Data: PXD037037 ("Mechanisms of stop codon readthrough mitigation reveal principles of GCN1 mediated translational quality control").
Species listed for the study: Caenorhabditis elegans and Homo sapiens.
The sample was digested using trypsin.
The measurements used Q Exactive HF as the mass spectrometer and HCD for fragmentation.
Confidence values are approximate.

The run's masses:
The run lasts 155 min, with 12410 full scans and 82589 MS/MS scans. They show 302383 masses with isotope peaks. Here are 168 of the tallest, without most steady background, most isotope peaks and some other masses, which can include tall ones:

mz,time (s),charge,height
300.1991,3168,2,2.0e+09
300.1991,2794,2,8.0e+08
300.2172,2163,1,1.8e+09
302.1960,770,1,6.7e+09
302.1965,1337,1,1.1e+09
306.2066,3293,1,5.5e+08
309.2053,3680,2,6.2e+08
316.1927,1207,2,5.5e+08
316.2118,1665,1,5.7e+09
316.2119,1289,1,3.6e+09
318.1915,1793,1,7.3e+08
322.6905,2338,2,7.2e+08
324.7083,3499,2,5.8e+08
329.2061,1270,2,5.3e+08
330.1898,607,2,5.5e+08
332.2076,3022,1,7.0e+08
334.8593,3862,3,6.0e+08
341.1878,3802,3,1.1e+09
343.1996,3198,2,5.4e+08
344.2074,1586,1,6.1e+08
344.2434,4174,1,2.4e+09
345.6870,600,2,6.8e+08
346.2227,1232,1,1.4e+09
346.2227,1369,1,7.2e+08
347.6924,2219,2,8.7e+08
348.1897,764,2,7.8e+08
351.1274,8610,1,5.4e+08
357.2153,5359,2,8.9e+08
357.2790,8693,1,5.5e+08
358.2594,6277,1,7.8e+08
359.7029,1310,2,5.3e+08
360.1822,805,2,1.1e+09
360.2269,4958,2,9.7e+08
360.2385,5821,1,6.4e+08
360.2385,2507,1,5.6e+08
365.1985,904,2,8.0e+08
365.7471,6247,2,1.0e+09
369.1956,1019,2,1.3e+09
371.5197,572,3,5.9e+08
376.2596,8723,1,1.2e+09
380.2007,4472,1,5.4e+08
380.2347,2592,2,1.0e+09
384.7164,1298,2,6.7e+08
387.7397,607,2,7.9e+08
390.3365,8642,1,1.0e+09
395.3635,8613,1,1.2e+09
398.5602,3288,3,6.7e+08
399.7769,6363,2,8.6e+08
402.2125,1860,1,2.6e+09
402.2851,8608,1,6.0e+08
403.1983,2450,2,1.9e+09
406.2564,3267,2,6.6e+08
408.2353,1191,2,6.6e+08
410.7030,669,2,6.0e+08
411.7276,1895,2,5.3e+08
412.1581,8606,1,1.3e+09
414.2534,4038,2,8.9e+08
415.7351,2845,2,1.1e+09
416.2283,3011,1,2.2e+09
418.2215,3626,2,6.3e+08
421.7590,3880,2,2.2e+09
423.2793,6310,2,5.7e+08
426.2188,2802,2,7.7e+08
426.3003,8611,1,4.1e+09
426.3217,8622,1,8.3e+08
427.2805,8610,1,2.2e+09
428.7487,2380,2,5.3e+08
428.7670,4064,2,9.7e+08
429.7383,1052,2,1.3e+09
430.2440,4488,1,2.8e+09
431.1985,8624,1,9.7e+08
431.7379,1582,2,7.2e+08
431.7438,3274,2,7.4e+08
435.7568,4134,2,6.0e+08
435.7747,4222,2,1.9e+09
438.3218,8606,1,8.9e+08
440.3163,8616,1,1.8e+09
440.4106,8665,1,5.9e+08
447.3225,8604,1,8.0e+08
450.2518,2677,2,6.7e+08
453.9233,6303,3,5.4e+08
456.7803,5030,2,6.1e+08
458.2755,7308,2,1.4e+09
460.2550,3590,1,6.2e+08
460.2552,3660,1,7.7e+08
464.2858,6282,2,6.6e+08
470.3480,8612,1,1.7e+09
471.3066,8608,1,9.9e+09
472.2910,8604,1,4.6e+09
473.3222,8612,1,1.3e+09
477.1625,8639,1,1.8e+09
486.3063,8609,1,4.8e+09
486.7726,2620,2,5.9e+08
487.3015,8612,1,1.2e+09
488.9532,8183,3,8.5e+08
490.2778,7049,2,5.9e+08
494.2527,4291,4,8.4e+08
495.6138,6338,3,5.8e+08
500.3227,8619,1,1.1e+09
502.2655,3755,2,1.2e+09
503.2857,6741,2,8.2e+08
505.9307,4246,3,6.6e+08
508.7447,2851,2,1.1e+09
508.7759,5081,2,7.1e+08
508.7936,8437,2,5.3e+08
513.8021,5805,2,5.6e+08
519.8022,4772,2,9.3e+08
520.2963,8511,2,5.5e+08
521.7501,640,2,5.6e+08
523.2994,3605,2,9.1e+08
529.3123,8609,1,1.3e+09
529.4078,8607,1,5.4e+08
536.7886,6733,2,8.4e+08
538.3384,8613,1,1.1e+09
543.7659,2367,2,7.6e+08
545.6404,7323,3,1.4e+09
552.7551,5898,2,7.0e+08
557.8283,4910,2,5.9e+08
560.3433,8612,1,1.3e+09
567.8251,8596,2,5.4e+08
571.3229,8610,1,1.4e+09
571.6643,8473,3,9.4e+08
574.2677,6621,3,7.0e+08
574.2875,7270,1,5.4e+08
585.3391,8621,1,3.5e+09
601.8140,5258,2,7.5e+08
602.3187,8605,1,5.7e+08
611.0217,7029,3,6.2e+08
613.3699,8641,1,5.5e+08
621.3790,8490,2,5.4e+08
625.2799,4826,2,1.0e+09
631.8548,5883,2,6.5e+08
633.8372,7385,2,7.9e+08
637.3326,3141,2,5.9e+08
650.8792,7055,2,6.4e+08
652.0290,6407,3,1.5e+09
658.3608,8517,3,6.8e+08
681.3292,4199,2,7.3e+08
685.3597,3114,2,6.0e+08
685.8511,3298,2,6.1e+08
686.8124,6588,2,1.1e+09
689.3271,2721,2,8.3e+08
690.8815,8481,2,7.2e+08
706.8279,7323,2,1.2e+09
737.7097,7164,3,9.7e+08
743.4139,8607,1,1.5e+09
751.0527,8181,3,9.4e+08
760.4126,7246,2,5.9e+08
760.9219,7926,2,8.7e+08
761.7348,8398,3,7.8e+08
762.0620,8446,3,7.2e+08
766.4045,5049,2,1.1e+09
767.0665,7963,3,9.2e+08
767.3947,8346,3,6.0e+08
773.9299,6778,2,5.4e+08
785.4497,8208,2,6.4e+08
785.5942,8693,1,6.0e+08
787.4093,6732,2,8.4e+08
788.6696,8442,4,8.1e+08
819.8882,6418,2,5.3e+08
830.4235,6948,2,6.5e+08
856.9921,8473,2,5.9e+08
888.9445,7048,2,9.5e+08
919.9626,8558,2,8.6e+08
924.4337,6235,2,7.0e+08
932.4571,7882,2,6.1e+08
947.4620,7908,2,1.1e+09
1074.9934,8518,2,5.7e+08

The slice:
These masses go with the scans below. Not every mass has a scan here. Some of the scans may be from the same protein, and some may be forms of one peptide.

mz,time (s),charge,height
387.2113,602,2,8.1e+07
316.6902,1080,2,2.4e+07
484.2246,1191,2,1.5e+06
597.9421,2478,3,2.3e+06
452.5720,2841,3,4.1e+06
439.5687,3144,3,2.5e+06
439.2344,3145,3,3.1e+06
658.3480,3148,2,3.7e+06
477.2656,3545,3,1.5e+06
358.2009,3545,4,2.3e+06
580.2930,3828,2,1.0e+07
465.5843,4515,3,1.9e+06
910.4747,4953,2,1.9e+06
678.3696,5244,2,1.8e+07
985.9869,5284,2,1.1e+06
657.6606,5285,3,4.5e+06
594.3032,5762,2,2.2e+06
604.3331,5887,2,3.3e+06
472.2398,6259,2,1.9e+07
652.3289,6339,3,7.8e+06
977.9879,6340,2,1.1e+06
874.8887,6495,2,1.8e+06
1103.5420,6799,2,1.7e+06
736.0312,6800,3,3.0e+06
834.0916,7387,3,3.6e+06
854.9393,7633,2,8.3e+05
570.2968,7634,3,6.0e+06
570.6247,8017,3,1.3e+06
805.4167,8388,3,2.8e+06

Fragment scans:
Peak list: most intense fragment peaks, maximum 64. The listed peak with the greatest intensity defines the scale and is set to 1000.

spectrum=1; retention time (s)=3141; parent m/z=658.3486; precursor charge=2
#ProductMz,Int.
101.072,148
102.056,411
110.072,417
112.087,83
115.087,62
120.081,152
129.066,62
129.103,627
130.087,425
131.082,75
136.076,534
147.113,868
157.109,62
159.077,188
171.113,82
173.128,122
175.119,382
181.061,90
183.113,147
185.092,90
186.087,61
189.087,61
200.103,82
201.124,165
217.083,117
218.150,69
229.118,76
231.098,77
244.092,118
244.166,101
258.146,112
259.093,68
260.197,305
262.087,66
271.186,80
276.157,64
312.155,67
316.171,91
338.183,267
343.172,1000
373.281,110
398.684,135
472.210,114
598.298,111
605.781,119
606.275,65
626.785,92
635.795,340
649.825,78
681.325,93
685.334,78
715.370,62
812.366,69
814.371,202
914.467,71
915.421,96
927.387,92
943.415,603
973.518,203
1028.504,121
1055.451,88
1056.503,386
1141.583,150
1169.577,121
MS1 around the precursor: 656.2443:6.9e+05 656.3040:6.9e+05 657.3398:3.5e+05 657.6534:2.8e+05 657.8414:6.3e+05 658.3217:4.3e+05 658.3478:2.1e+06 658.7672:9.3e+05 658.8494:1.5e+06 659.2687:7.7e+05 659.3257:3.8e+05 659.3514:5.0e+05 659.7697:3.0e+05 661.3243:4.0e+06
Ion assignments:
b3: 343.172
y1: 147.113
y1-H2O: 129.103
b9: 943.415
y1-NH3: 130.087
imm(E): 102.056
b10: 1056.503
y2: 260.197
y9: 973.518
b8: 814.371
int. SA: 159.077
y11-H2O: 1141.583
b8-H2O²⁺: 398.684
b11: 1169.577
a10: 1028.504
int. SE: 217.083
b9²⁺: 472.210
b6: 598.298
y3: 373.281
a9: 915.421
int. PS: 185.092
imm(R-NH3): 112.087
prec-NH3²⁺: 649.825
b7: 685.334
int. EE-CO: 231.098
int. SA-CO: 131.082
int. EE: 259.093
int. SE-CO: 189.087
Proposed sequence: RADPSASEELLK [0.99]

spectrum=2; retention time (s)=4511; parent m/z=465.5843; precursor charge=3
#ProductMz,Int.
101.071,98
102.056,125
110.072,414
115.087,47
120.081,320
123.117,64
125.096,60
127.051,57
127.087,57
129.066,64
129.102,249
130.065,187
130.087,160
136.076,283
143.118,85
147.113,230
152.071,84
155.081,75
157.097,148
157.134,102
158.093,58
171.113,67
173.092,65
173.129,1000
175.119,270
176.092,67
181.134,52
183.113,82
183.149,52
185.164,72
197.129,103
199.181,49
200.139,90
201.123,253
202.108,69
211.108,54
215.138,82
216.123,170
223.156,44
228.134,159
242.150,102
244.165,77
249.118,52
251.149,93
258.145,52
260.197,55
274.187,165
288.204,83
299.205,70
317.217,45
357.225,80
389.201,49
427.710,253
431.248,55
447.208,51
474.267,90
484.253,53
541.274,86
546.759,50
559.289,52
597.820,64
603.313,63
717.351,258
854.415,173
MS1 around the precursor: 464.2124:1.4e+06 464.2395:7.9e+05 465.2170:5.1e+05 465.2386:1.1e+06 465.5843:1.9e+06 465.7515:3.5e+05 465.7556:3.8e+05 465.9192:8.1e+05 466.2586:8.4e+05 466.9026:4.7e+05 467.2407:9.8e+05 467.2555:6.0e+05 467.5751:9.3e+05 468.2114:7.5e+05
Ion assignments:
a2: 173.129
imm(H): 110.072
y1: 175.119
y6: 717.351
y7²⁺: 427.710
b2: 201.123
y7: 854.415
y2: 274.187
int. IN: 228.134
imm(E): 102.056
int. LH: 251.149
y4: 474.267
int. IN-CO: 200.139
y9²⁺: 541.274
b2-H2O: 183.113
y10²⁺: 597.820
y5: 603.313
y1-NH3: 158.093
y8²⁺: 484.253
int. LH-CO: 223.156
Proposed sequence: SLINLHNEAEVR [0.99]

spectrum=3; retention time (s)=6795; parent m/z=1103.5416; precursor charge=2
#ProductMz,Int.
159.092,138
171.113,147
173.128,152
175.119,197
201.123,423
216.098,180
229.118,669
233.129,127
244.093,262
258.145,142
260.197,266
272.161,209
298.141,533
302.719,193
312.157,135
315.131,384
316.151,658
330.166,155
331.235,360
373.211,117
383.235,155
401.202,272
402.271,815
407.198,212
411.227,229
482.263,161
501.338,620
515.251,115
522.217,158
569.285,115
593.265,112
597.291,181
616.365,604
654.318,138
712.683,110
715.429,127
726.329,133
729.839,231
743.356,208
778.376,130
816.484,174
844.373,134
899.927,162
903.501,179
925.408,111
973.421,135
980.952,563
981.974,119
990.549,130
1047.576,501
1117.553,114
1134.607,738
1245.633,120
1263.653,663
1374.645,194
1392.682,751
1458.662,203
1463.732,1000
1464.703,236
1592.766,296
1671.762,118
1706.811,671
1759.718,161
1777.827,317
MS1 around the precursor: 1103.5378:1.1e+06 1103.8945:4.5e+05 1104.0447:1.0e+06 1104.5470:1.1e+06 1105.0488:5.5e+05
Ion assignments:
y15: 1463.732
y4: 402.271
y14: 1392.682
y12: 1134.607
y17: 1706.811
b2: 229.118
y13: 1263.653
b3: 316.151
y5: 501.338
y6: 616.365
y20-NH3²⁺: 980.952
b3-H2O: 298.141
y11: 1047.576
a2: 201.123
int. ANE: 315.131
y3: 331.235
y18: 1777.827
y16: 1592.766
int. ESLA: 401.202
y2: 260.197
int. NE: 244.093
b4-H2O: 411.227
int. SLA: 272.161
b7: 743.356
b6-NH3: 597.291
int. NE-CO: 216.098
y9: 903.501
y8: 816.484
b5-H2O: 482.263
int. ESL: 330.166
int. VA: 171.113
int. ESL-H2O: 312.157
b7-NH3: 726.329
y10: 990.549
y7: 715.429
y13-H2O: 1245.633
y12-NH3: 1117.553
Proposed sequence: VESLANEAEESGSSTVDVAALK [0.99]

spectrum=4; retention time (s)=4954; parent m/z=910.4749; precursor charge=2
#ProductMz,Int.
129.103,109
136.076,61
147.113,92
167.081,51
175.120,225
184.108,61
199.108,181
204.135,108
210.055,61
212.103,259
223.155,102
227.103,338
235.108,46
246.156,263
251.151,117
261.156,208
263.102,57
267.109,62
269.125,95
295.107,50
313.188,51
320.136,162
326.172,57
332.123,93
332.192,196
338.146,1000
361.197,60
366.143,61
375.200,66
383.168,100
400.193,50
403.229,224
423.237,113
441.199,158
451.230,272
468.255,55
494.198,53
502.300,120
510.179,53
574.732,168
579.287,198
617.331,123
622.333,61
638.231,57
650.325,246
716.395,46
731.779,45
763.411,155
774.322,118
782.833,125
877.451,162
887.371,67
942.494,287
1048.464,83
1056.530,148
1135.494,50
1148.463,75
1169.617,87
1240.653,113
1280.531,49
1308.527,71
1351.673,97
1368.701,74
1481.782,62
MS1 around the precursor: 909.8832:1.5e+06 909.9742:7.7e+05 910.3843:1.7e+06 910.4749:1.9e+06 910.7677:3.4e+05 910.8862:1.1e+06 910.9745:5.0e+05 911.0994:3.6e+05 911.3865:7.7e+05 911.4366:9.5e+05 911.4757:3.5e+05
Ion assignments:
b3: 338.146
int. PE: 227.103
y10: 942.494
b4: 451.230
int. NP: 212.103
b6: 650.325
y5: 403.229
y3: 261.156
b5: 579.287
y4: 332.192
int. PE-CO: 199.108
b8: 877.451
b3-H2O: 320.136
int. PEVD: 441.199
b7: 763.411
y11: 1056.530
y7: 617.331
y6: 502.300
int. HI: 251.151
a4: 423.237
y13: 1240.653
y1-H2O: 129.103
y2: 204.135
int. HI-CO: 223.155
y14-NH3: 1351.673
y1: 147.113
y12: 1169.617
y14: 1368.701
y15: 1481.782
int. EH: 267.109
int. NP-CO: 184.108
a6: 622.333
int. PEV: 326.172
int. IQA: 313.188
y8: 716.395
Proposed sequence: AEHIQAINPEVDVAAGGK via the M+1 peak [0.99]

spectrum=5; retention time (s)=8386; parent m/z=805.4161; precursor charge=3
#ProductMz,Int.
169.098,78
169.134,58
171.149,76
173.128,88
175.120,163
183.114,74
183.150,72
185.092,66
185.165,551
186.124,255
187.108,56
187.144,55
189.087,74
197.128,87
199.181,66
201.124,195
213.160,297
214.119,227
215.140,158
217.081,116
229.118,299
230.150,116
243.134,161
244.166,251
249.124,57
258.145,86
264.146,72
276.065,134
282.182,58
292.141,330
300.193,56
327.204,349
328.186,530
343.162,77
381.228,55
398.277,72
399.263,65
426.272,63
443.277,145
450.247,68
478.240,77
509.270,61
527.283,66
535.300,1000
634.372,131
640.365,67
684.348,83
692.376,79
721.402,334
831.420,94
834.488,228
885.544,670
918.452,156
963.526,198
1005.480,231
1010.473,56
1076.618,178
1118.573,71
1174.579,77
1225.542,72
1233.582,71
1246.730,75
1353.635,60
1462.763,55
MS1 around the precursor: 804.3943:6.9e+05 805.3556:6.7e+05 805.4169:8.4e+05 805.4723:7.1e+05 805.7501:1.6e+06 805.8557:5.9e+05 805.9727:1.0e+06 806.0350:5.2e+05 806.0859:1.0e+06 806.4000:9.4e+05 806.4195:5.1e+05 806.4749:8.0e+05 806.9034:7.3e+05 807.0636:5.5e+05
Ion assignments:
y5: 535.300
a2: 185.165
b3: 327.204
y7: 721.402
int. PGH: 292.141
b2: 213.160
y2: 244.166
y8: 834.488
y9: 963.526
y10: 1076.618
y6: 634.372
int. NVE: 343.162
y12: 1246.730
a4: 398.277
b11: 1225.542
b4: 426.272
int. ISV-H2O: 282.182
int. ISV: 300.193
y3: 381.228
Proposed sequence: LVNVESYM[+15.9949]TDGILEISVPGHPK [0.99]

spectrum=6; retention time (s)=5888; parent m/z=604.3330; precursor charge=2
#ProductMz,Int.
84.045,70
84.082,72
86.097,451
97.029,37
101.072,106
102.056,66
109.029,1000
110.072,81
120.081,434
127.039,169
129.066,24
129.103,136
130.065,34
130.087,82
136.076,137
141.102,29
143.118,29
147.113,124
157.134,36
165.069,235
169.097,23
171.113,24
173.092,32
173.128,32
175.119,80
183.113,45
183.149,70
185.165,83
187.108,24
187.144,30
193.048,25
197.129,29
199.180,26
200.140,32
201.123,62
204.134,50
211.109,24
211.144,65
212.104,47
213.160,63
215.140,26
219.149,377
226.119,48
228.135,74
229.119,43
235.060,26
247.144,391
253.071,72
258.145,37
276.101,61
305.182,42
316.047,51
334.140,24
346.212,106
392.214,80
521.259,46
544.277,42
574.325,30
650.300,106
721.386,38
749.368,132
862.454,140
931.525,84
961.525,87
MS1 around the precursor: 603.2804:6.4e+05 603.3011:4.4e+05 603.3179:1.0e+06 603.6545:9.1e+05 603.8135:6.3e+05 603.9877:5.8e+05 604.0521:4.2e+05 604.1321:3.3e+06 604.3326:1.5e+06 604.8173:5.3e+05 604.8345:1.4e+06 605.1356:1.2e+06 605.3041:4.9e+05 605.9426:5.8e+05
Ion assignments:
imm(L/I): 86.097
imm(F): 120.081
b2: 247.144
a2: 219.149
y8: 862.454
y1-H2O: 129.103
y7: 749.368
y1: 147.113
y6: 650.300
b3: 346.212
y9: 961.525
int. VL-CO: 185.165
y1-NH3: 130.087
y4: 392.214
imm(K-NH3): 84.082
imm(E-H2O): 84.045
imm(E): 102.056
int. VL: 213.160
int. VE-CO: 201.123
y2: 204.134
y5: 521.259
int. VE: 229.119
y3: 305.182
y2-NH3: 187.108
int. VE-H2O: 211.109
Proposed sequence: VFVLVEESTGK [0.99]

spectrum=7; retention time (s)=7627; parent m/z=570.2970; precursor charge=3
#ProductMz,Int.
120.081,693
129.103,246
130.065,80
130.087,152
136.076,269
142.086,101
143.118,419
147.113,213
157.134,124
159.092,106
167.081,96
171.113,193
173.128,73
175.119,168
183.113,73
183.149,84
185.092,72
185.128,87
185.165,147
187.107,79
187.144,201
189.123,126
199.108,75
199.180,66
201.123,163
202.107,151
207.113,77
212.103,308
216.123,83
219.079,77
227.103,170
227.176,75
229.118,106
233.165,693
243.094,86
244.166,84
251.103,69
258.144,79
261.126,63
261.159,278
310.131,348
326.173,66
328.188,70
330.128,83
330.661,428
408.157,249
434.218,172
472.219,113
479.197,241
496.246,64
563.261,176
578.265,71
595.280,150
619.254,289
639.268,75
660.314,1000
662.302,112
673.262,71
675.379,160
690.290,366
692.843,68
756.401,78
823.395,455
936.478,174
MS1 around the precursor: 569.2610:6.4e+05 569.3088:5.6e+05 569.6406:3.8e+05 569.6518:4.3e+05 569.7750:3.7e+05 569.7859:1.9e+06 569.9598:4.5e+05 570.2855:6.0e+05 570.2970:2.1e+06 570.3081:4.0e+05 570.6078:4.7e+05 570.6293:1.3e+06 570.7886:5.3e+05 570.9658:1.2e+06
Ion assignments:
y5: 660.314
b8: 823.395
y5²⁺: 330.661
y4: 563.261
b9: 936.478
y3: 434.218
y1: 175.119
b6: 595.280
a2: 157.134
b2: 185.128
int. PEV: 326.173
Proposed sequence: ALHDSALDLIPEVC[+57.0215]R [0.99]

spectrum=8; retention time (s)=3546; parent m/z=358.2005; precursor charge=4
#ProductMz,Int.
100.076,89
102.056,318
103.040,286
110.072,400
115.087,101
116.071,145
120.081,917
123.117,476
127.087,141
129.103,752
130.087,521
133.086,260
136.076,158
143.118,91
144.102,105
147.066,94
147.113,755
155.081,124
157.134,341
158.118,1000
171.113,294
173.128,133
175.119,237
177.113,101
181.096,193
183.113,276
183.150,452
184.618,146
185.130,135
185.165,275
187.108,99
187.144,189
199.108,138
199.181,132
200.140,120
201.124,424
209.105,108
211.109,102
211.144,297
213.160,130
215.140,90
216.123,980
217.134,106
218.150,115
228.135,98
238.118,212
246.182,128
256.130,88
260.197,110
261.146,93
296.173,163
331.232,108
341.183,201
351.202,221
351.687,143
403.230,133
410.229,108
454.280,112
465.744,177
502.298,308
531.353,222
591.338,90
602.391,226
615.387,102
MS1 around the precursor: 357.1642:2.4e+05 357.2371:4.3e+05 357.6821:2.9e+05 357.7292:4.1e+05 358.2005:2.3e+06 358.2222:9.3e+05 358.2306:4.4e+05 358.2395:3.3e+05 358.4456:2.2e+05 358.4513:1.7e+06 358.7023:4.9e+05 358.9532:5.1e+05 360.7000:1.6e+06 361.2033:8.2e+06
Ion assignments:
y1: 147.113
y1-H2O: 129.103
y1-NH3: 130.087
imm(H): 110.072
imm(E): 102.056
b2: 171.113
b4-H2O: 351.202
int. GPT-H2O: 238.118
y8-H2O²⁺: 465.744
y5²⁺: 296.173
y6-H2O²⁺: 351.687
y2: 246.182
y4: 454.280
y7²⁺: 410.229
a2: 143.118
y5: 591.338
int. GPT: 256.130
Proposed sequence: LGPTIEVEHAHVK [0.99]

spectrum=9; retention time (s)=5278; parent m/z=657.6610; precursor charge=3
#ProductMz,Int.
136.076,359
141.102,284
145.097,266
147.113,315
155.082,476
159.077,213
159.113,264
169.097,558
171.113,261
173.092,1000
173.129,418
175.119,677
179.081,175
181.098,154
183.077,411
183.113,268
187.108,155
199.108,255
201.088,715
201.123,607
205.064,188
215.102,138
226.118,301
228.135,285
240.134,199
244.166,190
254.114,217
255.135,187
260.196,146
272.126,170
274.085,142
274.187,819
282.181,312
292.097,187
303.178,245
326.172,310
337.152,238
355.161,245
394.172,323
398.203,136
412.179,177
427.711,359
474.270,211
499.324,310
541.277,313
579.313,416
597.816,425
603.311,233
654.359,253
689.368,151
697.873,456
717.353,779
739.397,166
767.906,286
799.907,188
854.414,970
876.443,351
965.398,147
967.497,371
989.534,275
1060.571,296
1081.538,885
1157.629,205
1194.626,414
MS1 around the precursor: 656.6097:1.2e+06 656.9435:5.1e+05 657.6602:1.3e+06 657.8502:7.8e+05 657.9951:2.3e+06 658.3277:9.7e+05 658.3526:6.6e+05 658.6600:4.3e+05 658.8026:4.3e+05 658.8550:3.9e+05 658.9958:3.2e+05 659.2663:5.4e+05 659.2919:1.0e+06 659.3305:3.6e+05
Compared with scan 2, this peptide measures about 576.23 Da heavier. Recurring here: that scan's y2, y4, y5, y6, y7, y7²⁺, y9²⁺ and y10²⁺.
Ion assignments:
a2: 173.092
y7: 854.414
y9: 1081.538
y2: 274.187
y6: 717.353
b2: 201.088
y1: 175.119
int. SL: 201.123
y12²⁺: 697.873
y10²⁺: 597.816
int. SL-CO: 173.129
y10: 1194.626
b2-H2O: 183.077
y8: 967.497
y7²⁺: 427.711
y9²⁺: 541.277
y14-CH4SO²⁺: 767.906
int. IN: 228.135
int. SL-H2O: 183.113
y11²⁺: 654.359
b4-H2O: 355.161
y5: 603.311
b3-H2O: 254.114
int. TG: 159.077
y4: 474.270
int. GM[+15.9949]: 205.064
y14²⁺: 799.907
int. GM[+15.9949]S: 292.097
b5-H2O: 412.179
b3: 272.126
y12-NH3²⁺: 689.368
int. GM[+15.9949]S-H2O: 274.085
Proposed sequence: EAATGM[+15.9949]SLINLHNEAEVR [0.99]

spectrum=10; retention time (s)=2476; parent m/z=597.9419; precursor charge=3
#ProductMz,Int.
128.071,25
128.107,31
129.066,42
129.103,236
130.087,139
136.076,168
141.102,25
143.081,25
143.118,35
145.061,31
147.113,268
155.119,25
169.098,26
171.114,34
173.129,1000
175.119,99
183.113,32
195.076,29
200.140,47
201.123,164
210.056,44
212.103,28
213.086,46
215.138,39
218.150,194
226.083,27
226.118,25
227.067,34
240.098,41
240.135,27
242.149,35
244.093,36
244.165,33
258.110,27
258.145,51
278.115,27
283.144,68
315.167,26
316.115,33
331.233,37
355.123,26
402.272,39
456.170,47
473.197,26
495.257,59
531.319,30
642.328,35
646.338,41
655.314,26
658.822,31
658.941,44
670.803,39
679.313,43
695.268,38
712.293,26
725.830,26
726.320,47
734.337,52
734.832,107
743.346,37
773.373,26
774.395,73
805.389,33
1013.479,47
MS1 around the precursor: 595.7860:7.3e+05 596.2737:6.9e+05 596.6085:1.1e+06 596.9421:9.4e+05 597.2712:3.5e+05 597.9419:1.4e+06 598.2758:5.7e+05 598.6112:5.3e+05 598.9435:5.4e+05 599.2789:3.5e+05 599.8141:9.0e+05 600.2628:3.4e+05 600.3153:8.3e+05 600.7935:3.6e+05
Ion assignments: none
Proposed sequence: unknown

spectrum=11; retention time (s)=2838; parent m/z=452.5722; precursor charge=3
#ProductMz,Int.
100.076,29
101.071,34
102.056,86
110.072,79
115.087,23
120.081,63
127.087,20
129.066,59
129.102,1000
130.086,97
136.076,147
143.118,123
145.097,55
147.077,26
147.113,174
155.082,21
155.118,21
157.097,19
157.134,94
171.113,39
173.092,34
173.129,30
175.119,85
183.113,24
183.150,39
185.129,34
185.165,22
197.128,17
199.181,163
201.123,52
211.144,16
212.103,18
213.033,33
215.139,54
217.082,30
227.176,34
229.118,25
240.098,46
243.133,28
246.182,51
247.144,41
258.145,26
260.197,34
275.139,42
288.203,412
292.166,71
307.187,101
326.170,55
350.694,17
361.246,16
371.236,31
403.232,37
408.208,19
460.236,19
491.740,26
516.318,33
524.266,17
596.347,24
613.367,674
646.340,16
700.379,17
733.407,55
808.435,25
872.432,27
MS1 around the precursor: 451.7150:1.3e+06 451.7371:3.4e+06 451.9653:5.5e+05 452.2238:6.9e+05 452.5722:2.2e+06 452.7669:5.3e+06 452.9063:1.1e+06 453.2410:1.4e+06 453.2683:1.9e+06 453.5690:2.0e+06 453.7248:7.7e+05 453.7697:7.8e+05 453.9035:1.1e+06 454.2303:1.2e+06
Ion assignments:
y1-H2O: 129.102
y1: 147.113
a2: 199.181
y1-NH3: 130.086
imm(E): 102.056
imm(H): 110.072
imm(Q): 101.071
y2: 260.197
b2: 227.176
y8: 872.432
y8-CH4SO: 808.435
y7²⁺: 408.208
y6: 700.379
b5-NH3: 524.266
y6²⁺: 350.694
Proposed sequence: IIEQGN[+0.9840]GHM[+15.9949]VLK [0.75]; alternatively something unlisted [0.25]

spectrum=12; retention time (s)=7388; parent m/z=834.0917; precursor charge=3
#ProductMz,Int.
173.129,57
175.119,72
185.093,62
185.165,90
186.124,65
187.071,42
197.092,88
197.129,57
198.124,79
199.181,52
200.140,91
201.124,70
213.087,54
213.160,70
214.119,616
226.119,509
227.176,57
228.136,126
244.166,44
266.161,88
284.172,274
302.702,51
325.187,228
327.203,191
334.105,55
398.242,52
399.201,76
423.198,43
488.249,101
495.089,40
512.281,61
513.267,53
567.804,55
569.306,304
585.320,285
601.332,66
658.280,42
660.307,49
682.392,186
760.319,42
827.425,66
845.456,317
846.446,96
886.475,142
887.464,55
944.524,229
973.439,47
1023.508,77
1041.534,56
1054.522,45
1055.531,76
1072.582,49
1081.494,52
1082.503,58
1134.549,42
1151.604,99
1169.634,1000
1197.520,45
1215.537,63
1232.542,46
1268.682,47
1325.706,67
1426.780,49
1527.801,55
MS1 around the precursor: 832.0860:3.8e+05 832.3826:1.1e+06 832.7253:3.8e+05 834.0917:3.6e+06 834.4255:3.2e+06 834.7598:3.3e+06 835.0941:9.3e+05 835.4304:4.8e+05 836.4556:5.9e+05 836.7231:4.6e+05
Ion assignments:
y10: 1169.634
b2: 214.119
int. PQ: 226.119
y7: 845.456
y5: 569.306
y10²⁺: 585.320
y2: 284.172
y8: 944.524
int. VPQ: 325.187
b3: 327.203
y6: 682.392
int. NL: 228.136
int. PQVY: 488.249
y10-H2O: 1151.604
int. NL-CO: 200.140
b2-NH3: 197.092
y2-H2O: 266.161
int. PQ-CO: 198.124
y3: 399.201
y12: 1325.706
int. PQVYI: 601.332
a2: 186.124
b12-NH3: 1215.537
y4: 512.281
int. VP: 197.129
int. ADM[+15.9949]: 334.105
y14: 1527.801
b5: 513.267
b4: 398.242
y9: 1072.582
b6: 660.307
y13: 1426.780
b9: 973.439
y11: 1268.682
b12: 1232.542
int. GLDH: 423.198
int. AD: 187.071
Proposed sequence: VNLADM[+15.9949]ANQTTGVPQVYIGLDHK [0.99]

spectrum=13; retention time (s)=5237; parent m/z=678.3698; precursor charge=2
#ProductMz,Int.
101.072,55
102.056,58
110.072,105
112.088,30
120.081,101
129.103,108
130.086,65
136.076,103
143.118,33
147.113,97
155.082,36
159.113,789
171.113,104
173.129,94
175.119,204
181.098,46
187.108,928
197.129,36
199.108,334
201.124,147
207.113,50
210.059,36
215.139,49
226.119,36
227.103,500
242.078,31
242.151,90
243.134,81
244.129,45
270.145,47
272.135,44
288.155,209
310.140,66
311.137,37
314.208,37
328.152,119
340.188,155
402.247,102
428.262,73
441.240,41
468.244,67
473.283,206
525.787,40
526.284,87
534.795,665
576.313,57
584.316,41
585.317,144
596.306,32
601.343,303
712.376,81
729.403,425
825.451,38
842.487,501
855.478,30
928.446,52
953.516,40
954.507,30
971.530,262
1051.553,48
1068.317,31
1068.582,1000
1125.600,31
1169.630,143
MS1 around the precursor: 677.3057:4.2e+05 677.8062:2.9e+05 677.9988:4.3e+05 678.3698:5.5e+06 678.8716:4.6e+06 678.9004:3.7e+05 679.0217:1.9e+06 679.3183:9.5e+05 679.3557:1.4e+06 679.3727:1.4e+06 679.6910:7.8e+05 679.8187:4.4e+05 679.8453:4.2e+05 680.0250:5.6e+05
Ion assignments: none
Proposed sequence: not identified

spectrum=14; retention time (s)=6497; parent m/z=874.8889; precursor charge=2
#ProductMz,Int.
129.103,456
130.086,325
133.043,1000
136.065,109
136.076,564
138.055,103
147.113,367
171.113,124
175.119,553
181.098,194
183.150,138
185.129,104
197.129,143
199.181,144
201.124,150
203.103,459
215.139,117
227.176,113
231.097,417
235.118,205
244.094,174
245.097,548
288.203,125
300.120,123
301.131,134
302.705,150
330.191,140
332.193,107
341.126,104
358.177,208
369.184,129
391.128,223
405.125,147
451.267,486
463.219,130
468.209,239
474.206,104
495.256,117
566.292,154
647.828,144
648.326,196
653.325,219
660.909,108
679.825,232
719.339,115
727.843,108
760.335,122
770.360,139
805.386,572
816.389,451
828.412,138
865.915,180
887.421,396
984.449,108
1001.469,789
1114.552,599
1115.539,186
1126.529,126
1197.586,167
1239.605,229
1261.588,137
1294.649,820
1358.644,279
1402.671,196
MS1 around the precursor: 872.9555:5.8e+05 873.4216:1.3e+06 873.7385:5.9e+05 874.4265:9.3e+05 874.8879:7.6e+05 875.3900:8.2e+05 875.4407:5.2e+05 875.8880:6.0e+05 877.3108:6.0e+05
Ion assignments:
imm(C(cam)): 133.043
y11-CH4SO: 1294.649
y8: 1001.469
y9: 1114.552
imm(Y): 136.076
y1: 175.119
y3: 451.267
a2: 203.103
y6: 816.389
b2: 231.097
y7: 887.421
y11: 1358.644
y11²⁺: 679.825
b3: 391.128
y5: 653.325
int. PM[+15.9949]L: 358.177
y11-CH4SO²⁺+i: 648.326
y10-CH4SO: 1197.586
y4: 566.292
int. C[+57.0215]PM[+15.9949]: 405.125
y11-CH4SO²⁺: 647.828
y10: 1261.588
y2: 288.203
y8-NH3: 984.449
Proposed sequence: TEC[+57.0215]PM[+15.9949]LNAYSDYIR [0.99]

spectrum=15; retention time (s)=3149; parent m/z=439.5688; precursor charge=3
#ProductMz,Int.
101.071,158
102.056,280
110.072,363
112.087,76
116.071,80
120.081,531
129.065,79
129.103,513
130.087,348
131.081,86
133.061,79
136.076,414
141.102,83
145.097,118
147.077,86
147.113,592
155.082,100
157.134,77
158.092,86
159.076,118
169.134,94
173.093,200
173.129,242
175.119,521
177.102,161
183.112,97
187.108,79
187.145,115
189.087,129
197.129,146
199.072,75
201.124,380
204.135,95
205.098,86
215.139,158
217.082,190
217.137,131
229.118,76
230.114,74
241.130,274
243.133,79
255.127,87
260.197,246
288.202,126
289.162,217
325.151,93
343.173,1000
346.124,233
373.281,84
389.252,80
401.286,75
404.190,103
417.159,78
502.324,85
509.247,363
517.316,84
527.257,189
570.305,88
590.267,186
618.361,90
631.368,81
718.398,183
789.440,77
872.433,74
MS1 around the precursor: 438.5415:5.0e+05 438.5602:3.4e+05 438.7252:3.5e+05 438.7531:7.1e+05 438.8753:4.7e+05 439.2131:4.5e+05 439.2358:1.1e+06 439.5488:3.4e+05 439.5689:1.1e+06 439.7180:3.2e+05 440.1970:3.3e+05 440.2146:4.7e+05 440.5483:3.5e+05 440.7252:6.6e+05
Ion assignments:
b3: 343.173
y1: 147.113
y1-H2O: 129.103
b5-H2O: 509.247
y1-NH3: 130.087
imm(E): 102.056
y2: 260.197
int. SEE: 346.124
b5: 527.257
y6: 718.398
y3²⁺: 187.145
b5-H2O²⁺: 255.127
y4: 502.324
y3: 373.281
y5: 631.368
int. ASEE: 417.159
y7: 789.440
imm(R-NH3): 112.087
Proposed sequence: RADPSASEELLK via the M+1 peak [0.99]

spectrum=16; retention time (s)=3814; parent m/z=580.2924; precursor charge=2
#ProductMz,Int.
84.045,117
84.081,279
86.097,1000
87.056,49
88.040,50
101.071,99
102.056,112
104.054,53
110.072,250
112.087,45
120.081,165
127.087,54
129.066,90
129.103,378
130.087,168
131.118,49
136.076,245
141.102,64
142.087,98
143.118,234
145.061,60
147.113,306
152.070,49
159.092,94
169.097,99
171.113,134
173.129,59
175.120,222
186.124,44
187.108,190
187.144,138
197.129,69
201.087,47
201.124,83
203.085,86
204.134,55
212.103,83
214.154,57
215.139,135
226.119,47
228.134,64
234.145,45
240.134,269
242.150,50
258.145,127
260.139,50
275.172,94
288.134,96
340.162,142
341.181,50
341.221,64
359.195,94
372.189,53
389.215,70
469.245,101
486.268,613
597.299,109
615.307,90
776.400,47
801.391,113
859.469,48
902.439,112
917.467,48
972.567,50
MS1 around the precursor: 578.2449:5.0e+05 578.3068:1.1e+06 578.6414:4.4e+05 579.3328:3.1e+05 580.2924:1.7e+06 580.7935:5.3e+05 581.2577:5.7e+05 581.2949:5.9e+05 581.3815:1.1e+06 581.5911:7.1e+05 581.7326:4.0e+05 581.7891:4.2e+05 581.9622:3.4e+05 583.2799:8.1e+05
Ion assignments:
imm(L/I): 86.097
y4: 486.268
y1-H2O: 129.103
y1: 147.113
imm(K-NH3): 84.081
b3-H2O: 240.134
y1-NH3: 130.087
int. PNQ: 340.162
int. LT-CO: 187.144
int. LT: 215.139
b3: 258.145
imm(E-H2O): 84.045
y6: 801.391
y7: 902.439
imm(E): 102.056
y5-H2O: 597.299
y4-NH3: 469.245
imm(Q): 101.071
int. TW: 288.134
y2: 275.172
imm(W): 159.092
b4: 359.195
y5: 615.307
int. SL: 201.124
int. PN: 212.103
y3: 389.215
int. LT-H2O: 197.129
b2: 145.061
int. SL-CO: 173.129
y3-NH3: 372.189
b4-H2O: 341.181
int. TW-CO: 260.139
imm(N): 87.056
Proposed sequence: GSLTWEPNQK [0.99]

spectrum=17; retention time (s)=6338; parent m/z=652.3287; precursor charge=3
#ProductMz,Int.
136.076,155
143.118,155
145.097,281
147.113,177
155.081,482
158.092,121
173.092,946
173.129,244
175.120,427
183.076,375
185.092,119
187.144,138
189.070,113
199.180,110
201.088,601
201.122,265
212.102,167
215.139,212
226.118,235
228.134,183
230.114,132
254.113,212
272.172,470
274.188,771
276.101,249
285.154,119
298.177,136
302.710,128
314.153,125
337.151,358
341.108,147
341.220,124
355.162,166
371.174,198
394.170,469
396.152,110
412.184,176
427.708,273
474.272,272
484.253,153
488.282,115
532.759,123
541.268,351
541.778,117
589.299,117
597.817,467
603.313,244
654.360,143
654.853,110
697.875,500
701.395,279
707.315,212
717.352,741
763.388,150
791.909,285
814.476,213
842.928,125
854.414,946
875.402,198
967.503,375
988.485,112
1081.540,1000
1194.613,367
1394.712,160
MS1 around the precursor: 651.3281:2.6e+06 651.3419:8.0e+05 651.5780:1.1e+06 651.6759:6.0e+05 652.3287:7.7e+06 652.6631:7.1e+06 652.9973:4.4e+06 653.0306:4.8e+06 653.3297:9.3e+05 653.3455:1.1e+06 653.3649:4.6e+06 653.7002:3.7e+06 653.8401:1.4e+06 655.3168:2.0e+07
Against scan 9, this peptide measures about 16.00 Da lighter. Shared peaks include that scan's y7²⁺, y8, y9, y9²⁺, y10, y10²⁺, y11²⁺ and y12²⁺. Moved by the same mass, divided by the ion's charge: scan 9's y14²⁺ to 791.909.
Ion assignments:
y9: 1081.540
a2: 173.092
y7: 854.414
y2: 274.188
y6: 717.352
b2: 201.088
y12²⁺: 697.875
y10²⁺: 597.817
y1: 175.120
b2-H2O: 183.076
y8: 967.503
y10: 1194.613
y9²⁺: 541.268
y14²⁺: 791.909
y7²⁺: 427.708
y4: 474.272
int. SL: 201.122
int. GMS: 276.101
int. SL-CO: 173.129
y5: 603.313
b3-H2O: 254.113
int. IN: 228.134
b5-H2O: 412.184
int. ATG-H2O: 212.102
b4-H2O: 355.162
y8²⁺: 484.253
y13²⁺: 763.388
y11²⁺: 654.360
int. ATG: 230.114
int. LIN: 341.220
y9-NH3²⁺: 532.759
y1-NH3: 158.092
y10-NH3²⁺: 589.299
int. GM: 189.070
b10: 988.485
Proposed sequence: EAATGMSLINLHNEAEVR [0.99]

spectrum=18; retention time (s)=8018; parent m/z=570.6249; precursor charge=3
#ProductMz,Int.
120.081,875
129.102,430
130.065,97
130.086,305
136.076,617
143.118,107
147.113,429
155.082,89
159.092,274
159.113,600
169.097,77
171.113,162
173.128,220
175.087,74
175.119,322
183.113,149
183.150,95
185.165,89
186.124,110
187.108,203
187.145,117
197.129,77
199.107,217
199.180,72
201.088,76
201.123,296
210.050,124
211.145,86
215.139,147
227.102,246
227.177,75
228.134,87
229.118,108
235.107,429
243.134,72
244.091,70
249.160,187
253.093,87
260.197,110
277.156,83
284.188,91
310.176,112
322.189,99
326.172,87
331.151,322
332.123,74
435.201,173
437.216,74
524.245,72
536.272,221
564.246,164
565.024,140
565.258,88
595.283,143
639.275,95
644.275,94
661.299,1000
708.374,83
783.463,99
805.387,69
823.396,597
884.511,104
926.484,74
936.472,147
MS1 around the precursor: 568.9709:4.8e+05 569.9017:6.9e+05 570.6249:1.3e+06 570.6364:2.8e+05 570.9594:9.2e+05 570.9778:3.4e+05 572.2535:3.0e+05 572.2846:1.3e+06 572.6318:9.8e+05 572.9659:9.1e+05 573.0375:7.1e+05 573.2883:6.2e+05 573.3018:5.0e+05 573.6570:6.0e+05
Ion assignments: none
Proposed sequence: no peptide assigned

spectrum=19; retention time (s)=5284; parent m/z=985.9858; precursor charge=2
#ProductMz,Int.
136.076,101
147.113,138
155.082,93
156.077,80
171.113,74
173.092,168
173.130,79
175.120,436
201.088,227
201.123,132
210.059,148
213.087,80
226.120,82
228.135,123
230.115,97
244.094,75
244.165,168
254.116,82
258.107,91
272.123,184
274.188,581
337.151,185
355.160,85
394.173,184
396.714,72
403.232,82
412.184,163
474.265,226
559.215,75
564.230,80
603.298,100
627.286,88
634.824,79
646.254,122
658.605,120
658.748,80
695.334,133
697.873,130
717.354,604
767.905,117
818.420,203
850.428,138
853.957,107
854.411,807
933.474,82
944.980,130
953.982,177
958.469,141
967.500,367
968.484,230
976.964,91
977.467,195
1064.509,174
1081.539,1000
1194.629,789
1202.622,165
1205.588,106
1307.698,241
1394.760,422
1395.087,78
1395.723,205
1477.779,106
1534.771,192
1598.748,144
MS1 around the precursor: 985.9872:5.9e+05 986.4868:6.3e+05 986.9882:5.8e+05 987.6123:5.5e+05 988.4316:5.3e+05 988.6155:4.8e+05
The same neutral mass as scan 9, at another charge and at about the same time. Recurring here: that scan's y4, y5, y6, y7, y8, y9, y10 and y12²⁺.
Ion assignments:
y9: 1081.539
y7: 854.411
y10: 1194.629
y6: 717.354
y2: 274.188
y1: 175.120
y12: 1394.760
y8: 967.500
y11: 1307.698
b2: 201.088
y4: 474.265
prec-NH3²⁺: 977.467
b3: 272.123
prec-CH4SO²⁺: 953.982
y9-NH3: 1064.509
a2: 173.092
b5-H2O: 412.184
y15²⁺: 850.428
int. SL: 201.123
y12²⁺: 697.873
int. IN: 228.135
b7-H2O: 646.254
y13-CH4SO: 1477.779
y5: 603.298
int. ATG: 230.115
prec-H2O²⁺: 976.964
b4-H2O: 355.160
b3-H2O: 254.116
y3: 403.232
int. SL-CO: 173.130
b6-H2O: 559.215
int. NE: 244.094
Proposed sequence: EAATGM[+15.9949]SLINLHNEAEVR [0.99]

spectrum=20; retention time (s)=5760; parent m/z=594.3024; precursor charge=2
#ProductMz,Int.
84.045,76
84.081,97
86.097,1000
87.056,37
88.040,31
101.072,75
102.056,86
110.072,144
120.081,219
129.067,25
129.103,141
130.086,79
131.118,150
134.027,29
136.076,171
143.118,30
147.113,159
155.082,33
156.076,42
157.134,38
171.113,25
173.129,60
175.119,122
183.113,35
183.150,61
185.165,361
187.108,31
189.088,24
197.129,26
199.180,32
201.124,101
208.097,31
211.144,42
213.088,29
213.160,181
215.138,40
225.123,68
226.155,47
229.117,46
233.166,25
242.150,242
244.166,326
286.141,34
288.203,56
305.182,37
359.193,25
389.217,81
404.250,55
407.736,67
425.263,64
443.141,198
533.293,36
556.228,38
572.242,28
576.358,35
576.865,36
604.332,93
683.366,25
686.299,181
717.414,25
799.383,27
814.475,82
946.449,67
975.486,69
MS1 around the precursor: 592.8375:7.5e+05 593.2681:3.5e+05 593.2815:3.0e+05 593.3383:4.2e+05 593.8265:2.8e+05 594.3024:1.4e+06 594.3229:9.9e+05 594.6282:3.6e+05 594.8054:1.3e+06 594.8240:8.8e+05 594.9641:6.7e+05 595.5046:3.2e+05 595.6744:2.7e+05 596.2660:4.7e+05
Ion assignments:
imm(L/I): 86.097
y2: 244.166
b2: 242.150
imm(F): 120.081
int. PDDD: 443.141
y6: 686.299
y1: 147.113
y1-H2O: 129.103
imm(K-NH3): 84.081
b3: 389.217
y1-NH3: 130.086
imm(Q-NH3): 84.045
imm(Q): 101.072
b2-NH3: 225.123
y8: 946.449
int. LP-CO: 183.150
y2-H2O: 226.155
int. LP: 211.144
imm(D): 88.040
int. PD: 213.088
y7: 799.383
y3: 359.193
Proposed sequence: IQFLPDDDPK [0.99]

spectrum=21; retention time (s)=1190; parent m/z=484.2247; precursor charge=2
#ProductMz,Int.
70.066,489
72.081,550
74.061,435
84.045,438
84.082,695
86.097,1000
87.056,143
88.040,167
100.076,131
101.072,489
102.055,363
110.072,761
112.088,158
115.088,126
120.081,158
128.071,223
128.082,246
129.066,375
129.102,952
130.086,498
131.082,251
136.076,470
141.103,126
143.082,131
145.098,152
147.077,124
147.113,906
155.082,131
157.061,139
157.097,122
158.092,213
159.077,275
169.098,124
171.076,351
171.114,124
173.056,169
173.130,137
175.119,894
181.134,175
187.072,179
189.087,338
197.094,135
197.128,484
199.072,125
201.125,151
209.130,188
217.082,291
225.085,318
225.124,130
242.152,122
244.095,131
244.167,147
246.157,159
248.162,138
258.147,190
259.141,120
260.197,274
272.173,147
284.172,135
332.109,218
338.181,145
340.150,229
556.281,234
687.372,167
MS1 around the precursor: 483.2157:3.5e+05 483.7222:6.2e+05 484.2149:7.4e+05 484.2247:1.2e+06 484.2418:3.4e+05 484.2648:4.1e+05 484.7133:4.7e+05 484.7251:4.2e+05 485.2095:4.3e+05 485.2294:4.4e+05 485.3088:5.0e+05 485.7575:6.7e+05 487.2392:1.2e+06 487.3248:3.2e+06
Ion assignments:
imm(L/I): 86.097
y1-H2O: 129.102
y1: 147.113
imm(K-NH3): 84.082
y1-NH3: 130.086
a1: 74.061
a2: 189.087
b2: 217.082
b3: 332.109
imm(D): 88.040
y7-CH4SO: 687.372
y2: 248.162
int. DAG: 244.095
b2-H2O: 199.072
int. AGL: 242.152
Proposed sequence: TDDAGLM[+15.9949]TK [0.99]

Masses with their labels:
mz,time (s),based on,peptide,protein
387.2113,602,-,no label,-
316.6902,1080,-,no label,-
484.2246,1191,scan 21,TDDAGLM[+15.9949]TK,tag-131
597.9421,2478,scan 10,no label,-
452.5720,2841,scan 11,IIEQGN[+0.9840]GHM[+15.9949]VLK (uncertain),"rop-1, if the peptide is right"
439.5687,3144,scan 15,RADPSASEELLK via the M+1 peak,ebp-2
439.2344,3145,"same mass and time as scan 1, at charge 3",RADPSASEELLK,ebp-2
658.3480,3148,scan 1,RADPSASEELLK,ebp-2
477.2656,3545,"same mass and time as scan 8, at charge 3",LGPTIEVEHAHVK,raga-1
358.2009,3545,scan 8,LGPTIEVEHAHVK,raga-1
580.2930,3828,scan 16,GSLTWEPNQK,rop-1
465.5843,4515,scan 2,SLINLHNEAEVR,rop-1
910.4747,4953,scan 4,AEHIQAINPEVDVAAGGK via the M+1 peak,tag-131
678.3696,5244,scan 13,no label,-
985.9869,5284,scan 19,EAATGM[+15.9949]SLINLHNEAEVR,rop-1
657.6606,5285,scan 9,EAATGM[+15.9949]SLINLHNEAEVR,rop-1
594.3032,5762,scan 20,IQFLPDDDPK,fubl-3
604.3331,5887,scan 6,VFVLVEESTGK,a variant or close relative of MOSC domain-containing protein (O45394)
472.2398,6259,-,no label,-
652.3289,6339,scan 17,EAATGMSLINLHNEAEVR,rop-1
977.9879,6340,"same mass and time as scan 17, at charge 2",EAATGMSLINLHNEAEVR,rop-1
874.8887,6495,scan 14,TEC[+57.0215]PM[+15.9949]LNAYSDYIR,rop-1
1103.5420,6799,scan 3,VESLANEAEESGSSTVDVAALK,ebp-2
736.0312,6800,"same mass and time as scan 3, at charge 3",VESLANEAEESGSSTVDVAALK,ebp-2
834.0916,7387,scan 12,VNLADM[+15.9949]ANQTTGVPQVYIGLDHK,math-33
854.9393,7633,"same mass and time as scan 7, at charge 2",ALHDSALDLIPEVC[+57.0215]R,rop-1
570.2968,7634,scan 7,ALHDSALDLIPEVC[+57.0215]R,rop-1
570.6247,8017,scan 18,no label,-
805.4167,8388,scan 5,LVNVESYM[+15.9949]TDGILEISVPGHPK,a variant or close relative of MOSC domain-containing protein (O45394)

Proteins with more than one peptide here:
- Scans 1, 3 and 15: 2 peptides of Calponin homology domain-containing protein (ebp-2, Q9XXA2). These scans cover residues 198-209 and 243-264 of its 299 residues.
- Scans 2, 7, 9, 14, 16, 17 and 19: 5 peptides of RNA-binding protein RO60 (rop-1, Q27274). These scans cover residues 158-186, 443-452 and 498-515 of its 643 residues. Scan 11 may belong here too.
- Scans 4 and 21: 2 peptides of Neuferricin homolog (tag-131, Q9XXA7). These scans cover residues 8-16 and 81-98 of its 326 residues.
- Scans 5 and 6: 2 peptides of MOSC domain-containing protein (CELE_F22B8.7, O45394) or of its close relatives.